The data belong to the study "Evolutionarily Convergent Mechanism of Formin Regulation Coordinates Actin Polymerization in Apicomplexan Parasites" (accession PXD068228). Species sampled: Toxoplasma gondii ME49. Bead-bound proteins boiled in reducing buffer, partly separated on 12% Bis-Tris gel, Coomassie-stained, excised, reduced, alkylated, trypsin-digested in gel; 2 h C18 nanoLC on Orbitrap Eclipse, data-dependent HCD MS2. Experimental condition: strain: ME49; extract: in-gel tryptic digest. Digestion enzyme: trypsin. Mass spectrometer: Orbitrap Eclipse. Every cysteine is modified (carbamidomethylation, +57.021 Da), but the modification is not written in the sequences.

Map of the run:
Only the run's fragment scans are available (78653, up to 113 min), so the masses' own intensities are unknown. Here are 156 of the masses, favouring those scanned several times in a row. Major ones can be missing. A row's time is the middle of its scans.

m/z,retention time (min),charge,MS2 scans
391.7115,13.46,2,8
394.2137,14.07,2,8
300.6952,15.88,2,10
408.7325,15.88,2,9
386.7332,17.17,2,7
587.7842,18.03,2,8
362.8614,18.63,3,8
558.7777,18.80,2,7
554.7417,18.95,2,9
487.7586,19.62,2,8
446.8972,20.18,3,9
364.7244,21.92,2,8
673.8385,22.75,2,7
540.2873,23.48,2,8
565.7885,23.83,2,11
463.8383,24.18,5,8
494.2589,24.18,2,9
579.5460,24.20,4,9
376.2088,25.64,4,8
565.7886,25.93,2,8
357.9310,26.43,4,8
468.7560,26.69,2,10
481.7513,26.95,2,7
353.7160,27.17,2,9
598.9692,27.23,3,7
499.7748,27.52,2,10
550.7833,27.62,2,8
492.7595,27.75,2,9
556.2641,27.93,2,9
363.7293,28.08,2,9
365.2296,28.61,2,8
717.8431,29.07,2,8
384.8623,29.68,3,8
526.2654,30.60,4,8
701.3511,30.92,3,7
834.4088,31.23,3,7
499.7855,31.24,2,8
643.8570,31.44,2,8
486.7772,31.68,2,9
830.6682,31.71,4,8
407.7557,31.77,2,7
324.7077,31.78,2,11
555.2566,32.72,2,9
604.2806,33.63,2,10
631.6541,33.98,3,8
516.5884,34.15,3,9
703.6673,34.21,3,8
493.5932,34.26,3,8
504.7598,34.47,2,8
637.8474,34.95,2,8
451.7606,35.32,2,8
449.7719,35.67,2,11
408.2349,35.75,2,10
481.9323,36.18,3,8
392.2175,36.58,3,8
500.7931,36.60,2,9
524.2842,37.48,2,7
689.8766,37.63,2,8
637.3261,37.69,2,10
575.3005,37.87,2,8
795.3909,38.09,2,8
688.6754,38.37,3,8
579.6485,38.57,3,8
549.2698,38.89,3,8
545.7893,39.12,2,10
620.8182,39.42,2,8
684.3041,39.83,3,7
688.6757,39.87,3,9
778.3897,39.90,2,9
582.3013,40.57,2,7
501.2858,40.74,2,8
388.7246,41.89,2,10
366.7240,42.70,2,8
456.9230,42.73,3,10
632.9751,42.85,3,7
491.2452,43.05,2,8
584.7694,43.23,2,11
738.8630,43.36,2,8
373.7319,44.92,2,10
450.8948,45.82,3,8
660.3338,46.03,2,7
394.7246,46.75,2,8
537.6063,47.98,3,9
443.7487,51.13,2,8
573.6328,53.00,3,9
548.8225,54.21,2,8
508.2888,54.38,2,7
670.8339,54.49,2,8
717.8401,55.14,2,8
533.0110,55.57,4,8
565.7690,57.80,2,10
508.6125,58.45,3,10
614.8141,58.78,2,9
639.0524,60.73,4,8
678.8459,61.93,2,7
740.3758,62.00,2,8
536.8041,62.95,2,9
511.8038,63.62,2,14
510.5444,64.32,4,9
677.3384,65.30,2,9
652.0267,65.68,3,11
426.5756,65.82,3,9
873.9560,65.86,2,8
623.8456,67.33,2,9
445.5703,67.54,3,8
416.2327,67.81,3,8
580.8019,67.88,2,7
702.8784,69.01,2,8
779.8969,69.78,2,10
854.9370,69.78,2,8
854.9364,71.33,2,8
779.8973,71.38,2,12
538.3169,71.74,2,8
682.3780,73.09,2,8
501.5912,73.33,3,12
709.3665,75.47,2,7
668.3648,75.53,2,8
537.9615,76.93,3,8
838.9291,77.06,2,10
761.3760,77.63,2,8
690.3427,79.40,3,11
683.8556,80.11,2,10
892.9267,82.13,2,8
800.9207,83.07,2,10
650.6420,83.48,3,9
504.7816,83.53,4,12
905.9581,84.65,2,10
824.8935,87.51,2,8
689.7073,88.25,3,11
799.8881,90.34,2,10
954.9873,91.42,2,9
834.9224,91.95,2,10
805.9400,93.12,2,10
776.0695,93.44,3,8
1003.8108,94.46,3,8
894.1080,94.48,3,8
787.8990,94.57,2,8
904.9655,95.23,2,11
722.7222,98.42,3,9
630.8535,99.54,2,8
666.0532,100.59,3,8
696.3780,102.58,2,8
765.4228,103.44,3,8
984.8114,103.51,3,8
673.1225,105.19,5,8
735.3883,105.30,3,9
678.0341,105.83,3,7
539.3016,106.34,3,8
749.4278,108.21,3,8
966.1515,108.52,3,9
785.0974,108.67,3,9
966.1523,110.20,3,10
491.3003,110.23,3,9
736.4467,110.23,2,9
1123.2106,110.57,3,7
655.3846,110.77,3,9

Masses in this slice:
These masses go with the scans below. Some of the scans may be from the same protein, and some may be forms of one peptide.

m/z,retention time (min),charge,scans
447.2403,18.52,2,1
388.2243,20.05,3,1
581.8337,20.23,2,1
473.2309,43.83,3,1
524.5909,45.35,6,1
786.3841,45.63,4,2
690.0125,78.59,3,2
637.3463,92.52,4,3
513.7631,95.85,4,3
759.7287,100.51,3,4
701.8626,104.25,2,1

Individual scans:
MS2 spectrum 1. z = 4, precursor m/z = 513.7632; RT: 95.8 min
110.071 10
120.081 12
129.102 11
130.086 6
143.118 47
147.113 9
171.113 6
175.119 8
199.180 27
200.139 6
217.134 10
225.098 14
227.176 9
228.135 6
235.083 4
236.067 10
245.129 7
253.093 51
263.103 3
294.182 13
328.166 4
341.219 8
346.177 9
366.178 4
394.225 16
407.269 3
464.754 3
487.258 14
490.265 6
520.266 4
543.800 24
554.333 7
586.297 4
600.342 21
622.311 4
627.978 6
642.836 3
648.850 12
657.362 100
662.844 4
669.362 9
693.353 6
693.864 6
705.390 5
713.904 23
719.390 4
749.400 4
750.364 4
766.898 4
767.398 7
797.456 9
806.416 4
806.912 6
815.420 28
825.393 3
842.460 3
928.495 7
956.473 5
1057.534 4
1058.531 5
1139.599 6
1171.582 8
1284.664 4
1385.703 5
Rank 1: GLDHPFTLNEMKDFLFK - 0.99
Protein: Transmembrane protein (TGME49_290030, A0A125YIW7)
Identified fragments: immonium H 110.071; immonium F 120.081; y(1)-H2O 129.102; y(1)-NH3 130.086; a(2) 143.118; y(1) 147.113; b(2) 171.113; y(2) 294.182; int(PFT-H2O) 328.166; int(PFT) 346.177; int(LDH) 366.178; y(3) 407.269; y(7)++ 464.754; y(8)-H2O++ 520.266; y(4) 554.333; y(9)++ 586.297; y(15)+++ 627.978; y(10)++ 642.836; y(5) 669.362; y(11)++ 693.353; b(7)-H2O 750.364; y(12)++ 766.898; y(12)++ isotope 767.398; y(6) 797.456; y(13)-H2O++ 806.416; y(13)-NH3++ 806.912; y(13)++ 815.420; y(7) 928.495; y(8) 1057.534; y(8) isotope 1058.531; y(9) 1171.582; y(10) 1284.664; y(11) 1385.703

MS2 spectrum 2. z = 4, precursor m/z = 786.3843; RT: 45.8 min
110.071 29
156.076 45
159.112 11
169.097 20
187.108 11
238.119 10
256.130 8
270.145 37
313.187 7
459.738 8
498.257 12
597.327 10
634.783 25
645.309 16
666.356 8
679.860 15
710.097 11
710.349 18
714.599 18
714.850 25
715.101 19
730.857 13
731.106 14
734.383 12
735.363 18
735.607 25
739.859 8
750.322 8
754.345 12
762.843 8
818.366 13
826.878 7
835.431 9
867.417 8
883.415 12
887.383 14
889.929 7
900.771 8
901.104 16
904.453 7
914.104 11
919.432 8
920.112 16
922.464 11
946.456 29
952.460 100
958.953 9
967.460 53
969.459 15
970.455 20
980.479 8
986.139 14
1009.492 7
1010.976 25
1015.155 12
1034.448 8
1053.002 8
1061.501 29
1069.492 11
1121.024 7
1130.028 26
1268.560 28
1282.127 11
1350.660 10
Rank 1: VSTPGTLEVHTSPALQQQPHFHEEAAGHH - 0.99
Protein: Transmembrane protein (TGME49_290030, A0A125YIW7)
Identified fragments: immonium H 110.071; y(1) 156.076; a(2) 159.112; b(2)-H2O 169.097; b(2) 187.108; int(TPG-H2O) 238.119; int(TPG) 256.130; b(3)-H2O 270.145; int(ALQ) 313.187; int(PGTLE) 498.257; int(PGTLEV) 597.327; y(11)++ 634.783; y(17)+++ 645.309; int(PALQQQ) 666.356; y(26)++++ 714.599; y(26)++++ isotope 714.850; y(26)++++ 2nd isotope 715.101; y(27)++++ 739.859; y(7) 750.322; y(13)++ 762.843; y(14)-NH3++ 818.366; y(14)++ 826.878; y(23)+++ 867.417; y(15)++ 883.415; y(8) 887.383; y(24)+++ 901.104; y(25)+++ 920.112; y(26)+++ 952.460; y(17)-NH3++ 958.953; y(17)++ 967.460; y(27)+++ 986.139; y(18)++ 1010.976; y(28)+++ 1015.155; y(9) 1034.448; y(19)++ 1061.501; y(20)-H2O++ 1121.024; y(20)++ 1130.028; y(11) 1268.560

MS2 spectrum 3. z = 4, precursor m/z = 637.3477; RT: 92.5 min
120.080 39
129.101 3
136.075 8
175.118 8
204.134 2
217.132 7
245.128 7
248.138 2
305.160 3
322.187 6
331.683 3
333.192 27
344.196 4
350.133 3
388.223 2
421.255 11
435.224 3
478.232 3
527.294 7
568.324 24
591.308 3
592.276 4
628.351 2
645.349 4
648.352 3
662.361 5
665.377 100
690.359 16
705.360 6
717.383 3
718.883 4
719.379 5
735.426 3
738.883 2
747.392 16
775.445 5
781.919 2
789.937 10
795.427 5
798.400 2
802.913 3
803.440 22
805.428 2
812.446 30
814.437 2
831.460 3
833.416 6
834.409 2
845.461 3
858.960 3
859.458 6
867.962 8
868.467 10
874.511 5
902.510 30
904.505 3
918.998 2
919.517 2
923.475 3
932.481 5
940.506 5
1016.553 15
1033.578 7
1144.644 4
Rank 1: LREQYLVNKYEGIQFPFVFR - 0.99
Protein: Transmembrane protein (TGME49_290030, A0A125YIW7)
Identified fragments: immonium F 120.080; immonium Y 136.075; y(1) 175.118; int(FP-CO) 217.132; int(FP) 245.128; y(2)-NH3 305.160; y(2) 322.187; y(5)++ 333.192; int(PFV) 344.196; int(YEG) 350.133; y(3) 421.255; int(KYEG) 478.232; b(4) 527.294; y(4) 568.324; b(10)-H2O++ 645.349; y(5)-NH3 648.352; a(5) 662.361; y(5) 665.377; b(5) 690.359; b(11)++ 718.883; b(11)++ isotope 719.379; b(12)-NH3++ 738.883; b(12)++ 747.392; a(6) 775.445; y(6)-NH3 795.427; b(6) 803.440; y(6) 812.446; b(14)-H2O++ 858.960; b(14)-H2O++ isotope 859.458; b(14)++ 867.962; b(14)++ isotope 868.467; a(7) 874.511; b(7) 902.510; y(7)-NH3 923.475; y(7) 940.506; b(8) 1016.553; b(9) 1144.644

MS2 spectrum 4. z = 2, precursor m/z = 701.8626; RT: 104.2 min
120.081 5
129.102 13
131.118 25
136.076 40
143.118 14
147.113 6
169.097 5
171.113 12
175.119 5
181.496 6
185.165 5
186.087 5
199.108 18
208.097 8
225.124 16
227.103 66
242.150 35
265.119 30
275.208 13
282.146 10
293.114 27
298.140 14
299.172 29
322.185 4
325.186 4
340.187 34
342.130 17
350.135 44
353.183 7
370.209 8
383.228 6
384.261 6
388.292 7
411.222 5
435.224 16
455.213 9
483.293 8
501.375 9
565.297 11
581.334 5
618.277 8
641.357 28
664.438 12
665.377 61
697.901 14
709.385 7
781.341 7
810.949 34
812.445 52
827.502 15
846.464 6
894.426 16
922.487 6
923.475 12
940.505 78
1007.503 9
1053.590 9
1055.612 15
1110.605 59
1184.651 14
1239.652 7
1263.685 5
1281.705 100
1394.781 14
Against scan 3, this peptide measures about 1143.65 Da lighter. Shared peaks include scan 3's y(1), y(2), y(5), y(6) and y(7).
Rank 1: YEGIQFPFVFR - 0.99
Protein: Transmembrane protein (TGME49_290030, A0A125YIW7)
Identified fragments: immonium F 120.081; immonium Y 136.076; y(1) 175.119; a(2) 265.119; b(2) 293.114; y(2) 322.185; b(3) 350.135; y(5) 665.377; y(6) 812.445; y(7)-NH3 923.475; y(7) 940.505; y(8) 1053.590; y(9) 1110.605; y(10) 1239.652
Likely co-fragmented peptide: LQGLAPELPEDLYYLIKK/3 at m/z 701.73, with y(1) 147.113; b(2) 242.150; y(2) 275.208; b(3) 299.172; y(3) 388.292; b(5) 483.293; y(4) 501.375; y(5) 664.438; b(7) 709.385; y(6) 827.502; y(8) 1055.612; y(9) 1184.651; y(10) 1281.705

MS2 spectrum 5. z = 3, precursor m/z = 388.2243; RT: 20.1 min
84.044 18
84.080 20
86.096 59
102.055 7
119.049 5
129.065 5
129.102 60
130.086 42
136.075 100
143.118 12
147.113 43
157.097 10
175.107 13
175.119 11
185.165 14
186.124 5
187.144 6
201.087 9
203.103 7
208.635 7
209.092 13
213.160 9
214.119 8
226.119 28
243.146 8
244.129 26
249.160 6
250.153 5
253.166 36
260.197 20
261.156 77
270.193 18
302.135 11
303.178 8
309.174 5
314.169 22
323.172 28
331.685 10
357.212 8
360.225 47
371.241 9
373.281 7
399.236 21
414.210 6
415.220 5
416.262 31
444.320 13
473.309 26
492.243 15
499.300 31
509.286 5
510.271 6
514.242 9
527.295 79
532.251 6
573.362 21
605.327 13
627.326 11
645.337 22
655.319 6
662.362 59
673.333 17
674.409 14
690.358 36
Rank 1: LREQYLVNK - 0.99
Protein: Transmembrane protein (TGME49_290030, A0A125YIW7)
Identified fragments: immonium E-H2O 84.044; immonium K-NH3 84.080; immonium L/I 86.096; immonium E 102.055; y(1)-H2O 129.102; y(1)-NH3 130.086; immonium Y 136.075; y(1) 147.113; int(LV-CO) 185.165; int(VN-CO) 186.124; int(LV) 213.160; int(VN) 214.119; y(2)-H2O 243.146; y(2)-NH3 244.129; b(2)-NH3 253.166; y(2) 261.156; b(2) 270.193; y(3) 360.225; a(3) 371.241; b(3) 399.236; int(REQ) 414.210; y(4) 473.309; a(4) 499.300; b(4)-H2O 509.286; b(4)-NH3 510.271; b(4) 527.295; a(5) 662.362; b(5)-NH3 673.333; b(5) 690.358
Likely co-fragmented peptide: TTEALLK/2 at m/z 388.23, with b(2) 203.103; y(2) 260.197; y(3) 373.281; y(4) 444.320; y(5) 573.362; y(6) 674.409

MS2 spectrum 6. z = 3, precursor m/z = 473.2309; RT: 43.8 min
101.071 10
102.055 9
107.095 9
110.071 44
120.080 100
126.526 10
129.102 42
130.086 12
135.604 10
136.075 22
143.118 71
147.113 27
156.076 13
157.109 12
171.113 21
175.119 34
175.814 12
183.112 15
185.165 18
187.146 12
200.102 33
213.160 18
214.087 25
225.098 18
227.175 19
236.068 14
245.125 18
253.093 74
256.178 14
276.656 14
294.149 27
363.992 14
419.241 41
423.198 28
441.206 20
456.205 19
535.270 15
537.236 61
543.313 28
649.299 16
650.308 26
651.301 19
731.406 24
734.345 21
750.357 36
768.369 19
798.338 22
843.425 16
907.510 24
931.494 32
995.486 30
Against scan 1, the neutral mass is about 634.35 Da lighter. Shared peaks include that scan's b(2) and y(1). Moved by the same mass: scan 1's y(7) to 294.149 (y(2) here), y(9) to 537.236 (y(4) here).
Rank 1: GLDHPFTLNEM[+15.9949]K - 0.99
Protein: Transmembrane protein (TGME49_290030, A0A125YIW7)
Identified fragments: immonium E 102.055; immonium H 110.071; immonium F 120.080; y(1)-H2O 129.102; y(1)-NH3 130.086; a(2) 143.118; y(1) 147.113; b(2) 171.113; int(DH-CO) 225.098; int(DH) 253.093; y(2) 294.149; b(4) 423.198; y(7)-NH3++ 441.206; y(4) 537.236; y(6)-NH3 734.345; b(7)-H2O 750.357; b(7) 768.369; y(8)-CH4SO 931.494; b(9) 995.486

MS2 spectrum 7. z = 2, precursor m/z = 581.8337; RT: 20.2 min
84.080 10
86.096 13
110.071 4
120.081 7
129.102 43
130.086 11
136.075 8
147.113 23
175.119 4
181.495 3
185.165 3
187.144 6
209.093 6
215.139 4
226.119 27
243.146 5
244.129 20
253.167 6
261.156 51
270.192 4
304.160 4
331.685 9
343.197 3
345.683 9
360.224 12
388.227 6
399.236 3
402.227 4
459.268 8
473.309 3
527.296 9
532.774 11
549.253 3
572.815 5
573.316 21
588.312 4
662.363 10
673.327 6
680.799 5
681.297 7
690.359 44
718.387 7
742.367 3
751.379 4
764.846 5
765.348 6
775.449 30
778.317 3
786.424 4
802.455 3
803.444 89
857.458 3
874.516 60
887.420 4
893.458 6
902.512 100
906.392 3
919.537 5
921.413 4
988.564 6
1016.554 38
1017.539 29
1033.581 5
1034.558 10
Same neutral mass as scan 5, at another charge and at about the same time. Recurring here: that scan's b(2), b(3), b(4), b(5), y(1), y(2), y(3) and y(4).
Rank 1: LREQYLVNK - 0.99
Protein: Transmembrane protein (TGME49_290030, A0A125YIW7)
Identified fragments: immonium K-NH3 84.080; immonium L/I 86.096; y(1)-H2O 129.102; y(1)-NH3 130.086; immonium Y 136.075; y(1) 147.113; y(2)-H2O 243.146; y(2)-NH3 244.129; b(2)-NH3 253.167; y(2) 261.156; b(2) 270.192; y(3)-NH3 343.197; b(5)++ 345.683; y(3) 360.224; b(3) 399.236; b(6)++ 402.227; y(4) 473.309; b(4) 527.296; parent-NH3++ 573.316; a(5) 662.363; b(5)-NH3 673.327; b(5) 690.359; a(6) 775.449; b(6)-NH3 786.424; b(6) 803.444; a(7) 874.516; b(7) 902.512; a(8) 988.564; b(8) 1016.554

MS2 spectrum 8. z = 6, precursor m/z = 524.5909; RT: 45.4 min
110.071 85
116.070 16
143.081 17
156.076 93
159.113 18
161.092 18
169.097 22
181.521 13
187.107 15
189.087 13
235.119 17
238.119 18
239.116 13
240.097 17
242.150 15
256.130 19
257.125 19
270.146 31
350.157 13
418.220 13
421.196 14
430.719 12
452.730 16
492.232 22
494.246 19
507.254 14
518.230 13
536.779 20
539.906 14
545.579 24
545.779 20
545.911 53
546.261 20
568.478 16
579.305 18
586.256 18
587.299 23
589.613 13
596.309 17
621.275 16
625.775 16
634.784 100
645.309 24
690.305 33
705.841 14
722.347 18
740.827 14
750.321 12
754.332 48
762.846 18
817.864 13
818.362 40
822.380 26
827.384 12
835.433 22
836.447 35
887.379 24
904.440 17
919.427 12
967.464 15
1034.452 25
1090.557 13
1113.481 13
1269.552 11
The same neutral mass as scan 2, at another charge and at about the same time. The peaks in common include that scan's y(1), y(7), y(8), y(9), y(11)++, y(13)++, y(17)++ and y(17)+++.
Rank 1: VSTPGTLEVHTSPALQQQPHFHEEAAGHH - 0.90
Protein: Transmembrane protein (TGME49_290030, A0A125YIW7)
Identified fragments: immonium H 110.071; int(AA) 143.081; y(1) 156.076; a(2) 159.113; int(ST-CO) 161.092; b(2)-H2O 169.097; b(2) 187.107; int(ST) 189.087; int(PH) 235.119; int(TPG-H2O) 238.119; int(HT) 239.116; int(LQ) 242.150; int(TPG) 256.130; int(QQ) 257.125; b(3)-H2O 270.146; y(3) 350.157; y(4) 421.196; y(5) 492.232; y(10)++ 586.256; b(12)-H2O++ 596.309; y(6) 621.275; y(11)-H2O++ 625.775; y(11)++ 634.784; y(17)+++ 645.309; y(12)-NH3++ 690.305; y(7) 750.321; y(13)-NH3++ 754.332; y(13)++ 762.846; y(14)-H2O++ 817.864; y(14)-NH3++ 818.362; y(8) 887.379; y(17)++ 967.464; y(9) 1034.452

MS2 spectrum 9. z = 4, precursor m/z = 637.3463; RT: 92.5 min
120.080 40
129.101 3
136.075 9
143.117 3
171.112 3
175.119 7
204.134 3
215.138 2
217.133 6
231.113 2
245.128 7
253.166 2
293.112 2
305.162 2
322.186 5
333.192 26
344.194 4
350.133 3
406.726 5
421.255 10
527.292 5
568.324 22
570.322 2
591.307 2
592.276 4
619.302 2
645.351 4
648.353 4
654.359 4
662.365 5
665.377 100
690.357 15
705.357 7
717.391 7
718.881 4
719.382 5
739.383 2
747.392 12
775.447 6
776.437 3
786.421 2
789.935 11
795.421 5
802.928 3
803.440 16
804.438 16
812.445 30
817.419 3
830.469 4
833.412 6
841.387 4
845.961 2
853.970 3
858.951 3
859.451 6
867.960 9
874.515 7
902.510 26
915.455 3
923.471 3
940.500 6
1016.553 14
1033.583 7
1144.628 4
The same precursor as scan 3 and at about the same time. Recurring here: scan 3's y(1), y(2), y(3), y(4), y(5), y(5)++, y(6) and y(7).
Rank 1: LREQYLVNKYEGIQFPFVFR - 0.99
Protein: Transmembrane protein (TGME49_290030, A0A125YIW7)
Identified fragments: immonium F 120.080; immonium Y 136.075; int(GI-CO) 143.117; int(GI) 171.112; y(1) 175.119; int(FP-CO) 217.133; int(FP) 245.128; b(2)-NH3 253.166; int(YE) 293.112; y(2)-NH3 305.162; y(2) 322.186; y(5)++ 333.192; int(PFV) 344.194; int(YEG) 350.133; y(6)++ 406.726; y(3) 421.255; b(4) 527.292; y(4) 568.324; b(10)-H2O++ 645.351; y(5)-NH3 648.353; b(10)++ 654.359; a(5) 662.365; y(5) 665.377; b(5) 690.357; b(11)++ 718.881; b(11)++ isotope 719.382; b(12)++ 747.392; a(6) 775.447; b(6)-NH3 786.421; y(6)-NH3 795.421; b(6) 803.440; b(6) isotope 804.438; y(6) 812.445; b(14)-H2O++ 858.951; b(14)-NH3++ 859.451; b(14)++ 867.960; a(7) 874.515; b(7) 902.510; y(7)-NH3 923.471; y(7) 940.500; b(8) 1016.553

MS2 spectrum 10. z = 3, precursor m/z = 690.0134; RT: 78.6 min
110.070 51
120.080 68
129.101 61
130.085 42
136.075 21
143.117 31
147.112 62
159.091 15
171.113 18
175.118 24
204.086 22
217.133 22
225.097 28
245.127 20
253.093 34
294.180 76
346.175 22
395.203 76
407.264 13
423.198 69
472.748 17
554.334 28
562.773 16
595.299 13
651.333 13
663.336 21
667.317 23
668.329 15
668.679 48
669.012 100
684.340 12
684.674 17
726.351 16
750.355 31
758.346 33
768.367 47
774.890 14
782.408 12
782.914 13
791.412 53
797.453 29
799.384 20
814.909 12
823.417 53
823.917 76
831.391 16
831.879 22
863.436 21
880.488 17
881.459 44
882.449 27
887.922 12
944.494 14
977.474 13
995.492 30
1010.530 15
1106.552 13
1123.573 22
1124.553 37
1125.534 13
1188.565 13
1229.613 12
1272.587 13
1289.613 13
Compared with scan 1, the neutral mass is about 15.99 Da heavier. The peaks in common include that scan's b(2), y(1), y(2), y(3), y(4) and y(6). Shifted by that mass, divided by the ion's charge: scan 1's y(7) to 944.494, y(7)++ to 472.748, y(12)++ to 774.890, y(13)++ to 823.417.
Rank 1: GLDHPFTLNEM[+15.9949]KDFLFK - 0.99
Protein: Transmembrane protein (TGME49_290030, A0A125YIW7)
Identified fragments: immonium H 110.070; immonium F 120.080; y(1)-H2O 129.101; y(1)-NH3 130.085; a(2) 143.117; y(1) 147.112; b(2) 171.113; int(PF-CO) 217.133; int(DH-CO) 225.097; int(PF) 245.127; int(DH) 253.093; y(2) 294.180; int(PFT) 346.175; a(4) 395.203; y(3) 407.264; b(4) 423.198; y(7)++ 472.748; y(4) 554.334; b(10)++ 562.773; b(6) 667.317; parent-CH4SO+++ 668.679; parent-CH4SO+++ isotope 669.012; parent-NH3+++ 684.340; parent-NH3+++ isotope 684.674; b(7)-H2O 750.355; b(7) 768.367; y(12)++ 774.890; y(13)-CH4SO++ 791.412; y(6) 797.453; y(13)-NH3++ 814.909; y(13)++ 823.417; y(13)++ isotope 823.917; b(14)++ 831.391; b(8)-H2O 863.436; y(7)-CH4SO 880.488; b(8) 881.459; b(15)++ 887.922; y(7) 944.494; b(9)-H2O 977.474; b(9) 995.492; y(9)-CH4SO 1123.573

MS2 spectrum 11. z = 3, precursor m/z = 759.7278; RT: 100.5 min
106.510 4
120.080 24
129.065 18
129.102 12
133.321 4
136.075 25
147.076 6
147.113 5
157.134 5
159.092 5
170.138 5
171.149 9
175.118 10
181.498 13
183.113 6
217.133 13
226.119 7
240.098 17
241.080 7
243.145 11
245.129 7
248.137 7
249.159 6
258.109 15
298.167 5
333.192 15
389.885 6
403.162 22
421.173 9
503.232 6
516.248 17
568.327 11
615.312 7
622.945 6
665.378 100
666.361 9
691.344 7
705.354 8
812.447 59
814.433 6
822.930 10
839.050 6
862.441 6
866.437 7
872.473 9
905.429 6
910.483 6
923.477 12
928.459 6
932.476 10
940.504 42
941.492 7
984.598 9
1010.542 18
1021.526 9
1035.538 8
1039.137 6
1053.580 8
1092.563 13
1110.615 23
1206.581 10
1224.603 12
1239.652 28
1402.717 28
Relative to scan 9, this peptide measures about 269.19 Da lighter. Shared peaks include scan 9's y(1), y(4), y(5), y(5)++, y(6) and y(7). Moved by the same mass: that scan's b(5) to 421.173 (b(3) here).
Rank 1: EQYLVNKYEGIQFPFVFR - 0.99
Protein: Transmembrane protein (TGME49_290030, A0A125YIW7)
Identified fragments: immonium F 120.080; immonium Y 136.075; y(1) 175.118; int(FP-CO) 217.133; b(2)-H2O 240.098; b(2)-NH3 241.080; int(NK) 243.145; int(FP) 245.129; b(2) 258.109; y(5)++ 333.192; b(3)-H2O 403.162; b(3) 421.173; b(4)-H2O 516.248; y(4) 568.327; b(5)-H2O 615.312; y(5) 665.378; y(6) 812.447; y(13)++ 822.930; y(14)++ 872.473; y(7)-NH3 923.477; y(7) 940.504; y(16)++ 1010.542; y(8) 1053.580; y(9) 1110.615; b(10)-H2O 1206.581; b(10) 1224.603; y(10) 1239.652; y(11) 1402.717

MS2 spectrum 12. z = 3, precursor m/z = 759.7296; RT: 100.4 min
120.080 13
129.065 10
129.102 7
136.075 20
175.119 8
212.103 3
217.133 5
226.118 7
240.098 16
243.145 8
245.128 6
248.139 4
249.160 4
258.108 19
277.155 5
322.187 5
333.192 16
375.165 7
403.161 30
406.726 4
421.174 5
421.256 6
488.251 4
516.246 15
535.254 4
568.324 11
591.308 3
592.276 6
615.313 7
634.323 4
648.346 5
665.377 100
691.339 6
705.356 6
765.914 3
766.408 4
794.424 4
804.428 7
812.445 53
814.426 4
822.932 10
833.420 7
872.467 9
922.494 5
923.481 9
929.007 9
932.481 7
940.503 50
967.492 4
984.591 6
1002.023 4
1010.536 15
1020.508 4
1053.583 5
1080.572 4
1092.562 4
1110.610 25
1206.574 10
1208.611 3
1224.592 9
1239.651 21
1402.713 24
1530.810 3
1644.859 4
The same precursor as scan 11 and at about the same time. Shared peaks include scan 11's y(7), y(8), y(9), y(10), y(11), y(13)++, y(14)++ and y(16)++.
Rank 1: EQYLVNKYEGIQFPFVFR - 0.99
Protein: Transmembrane protein (TGME49_290030, A0A125YIW7)
Identified fragments: immonium F 120.080; immonium Y 136.075; y(1) 175.119; int(FP-CO) 217.133; b(2)-H2O 240.098; int(NK) 243.145; int(FP) 245.128; int(YL-CO) 249.160; b(2) 258.108; int(YL) 277.155; y(2) 322.187; y(5)++ 333.192; b(3)-H2O 403.161; y(6)++ 406.726; b(3) 421.174; y(3) 421.256; b(4)-H2O 516.246; int(NKYE) 535.254; y(4) 568.324; b(5)-H2O 615.313; y(5)-NH3 648.346; y(5) 665.377; y(12)++ 765.914; y(6) 812.445; y(13)++ 822.932; y(14)++ 872.467; y(7)-NH3 923.481; y(15)++ 929.007; y(7) 940.503; y(16)-NH3++ 1002.023; y(16)++ 1010.536; b(8)-H2O 1020.508; y(8) 1053.583; y(9) 1110.610; b(10)-H2O 1206.574; b(10) 1224.592; y(10) 1239.651; y(11) 1402.713; y(12) 1530.810; y(13) 1644.859

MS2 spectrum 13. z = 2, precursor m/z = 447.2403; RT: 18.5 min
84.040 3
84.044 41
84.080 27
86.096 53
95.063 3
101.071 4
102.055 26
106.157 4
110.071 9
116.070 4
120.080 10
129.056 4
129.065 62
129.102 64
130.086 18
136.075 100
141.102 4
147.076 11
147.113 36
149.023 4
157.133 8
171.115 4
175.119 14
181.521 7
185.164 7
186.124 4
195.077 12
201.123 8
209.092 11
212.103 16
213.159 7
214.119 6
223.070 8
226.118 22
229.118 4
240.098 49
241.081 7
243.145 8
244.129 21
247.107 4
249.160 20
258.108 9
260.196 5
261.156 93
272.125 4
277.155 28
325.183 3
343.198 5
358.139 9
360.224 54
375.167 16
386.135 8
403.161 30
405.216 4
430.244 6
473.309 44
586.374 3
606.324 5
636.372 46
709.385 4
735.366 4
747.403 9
Against scan 5, the neutral mass is about 269.19 Da lighter. Recurring here: that scan's y(1), y(2), y(3) and y(4). Shifted by that mass: scan 5's b(4) to 258.108 (b(2) here).
Rank 1: EQYLVNK - 0.99
Protein: Transmembrane protein (TGME49_290030, A0A125YIW7)
Identified fragments: immonium E-H2O 84.044; immonium K-NH3 84.080; immonium L/I 86.096; immonium Q 101.071; a(1) 102.055; y(1)-H2O 129.102; y(1)-NH3 130.086; immonium Y 136.075; y(1) 147.113; int(LV-CO) 185.164; int(VN-CO) 186.124; int(LV) 213.159; int(VN) 214.119; b(2)-H2O 240.098; b(2)-NH3 241.081; y(2)-H2O 243.145; y(2)-NH3 244.129; int(YL-CO) 249.160; b(2) 258.108; y(2) 261.156; int(YL) 277.155; y(3)-NH3 343.198; y(3) 360.224; b(3)-H2O 403.161; int(QYL) 405.216; y(4) 473.309; y(5) 636.372; y(6)-NH3 747.403

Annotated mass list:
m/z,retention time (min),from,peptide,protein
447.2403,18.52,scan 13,EQYLVNK,Transmembrane protein (A0A125YIW7)
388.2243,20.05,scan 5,LREQYLVNK,Transmembrane protein (A0A125YIW7)
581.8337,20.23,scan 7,LREQYLVNK,Transmembrane protein (A0A125YIW7)
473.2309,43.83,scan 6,GLDHPFTLNEM[+15.9949]K,Transmembrane protein (A0A125YIW7)
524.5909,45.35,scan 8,VSTPGTLEVHTSPALQQQPHFHEEAAGHH,Transmembrane protein (A0A125YIW7)
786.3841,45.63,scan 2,VSTPGTLEVHTSPALQQQPHFHEEAAGHH,Transmembrane protein (A0A125YIW7)
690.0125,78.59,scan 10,GLDHPFTLNEM[+15.9949]KDFLFK,Transmembrane protein (A0A125YIW7)
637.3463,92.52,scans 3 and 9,LREQYLVNKYEGIQFPFVFR,Transmembrane protein (A0A125YIW7)
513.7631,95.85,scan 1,GLDHPFTLNEMKDFLFK,Transmembrane protein (A0A125YIW7)
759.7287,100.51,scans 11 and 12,EQYLVNKYEGIQFPFVFR,Transmembrane protein (A0A125YIW7)
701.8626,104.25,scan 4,YEGIQFPFVFR,Transmembrane protein (A0A125YIW7)

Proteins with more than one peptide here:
- Scans 1, 2, 3, 4, 5, 6, 7, 8, 9, 10, 11, 12 and 13: 8 peptides of Transmembrane protein (TGME49_290030, A0A125YIW7). These scans cover residues 160-196 and 201-229 of its 229 residues.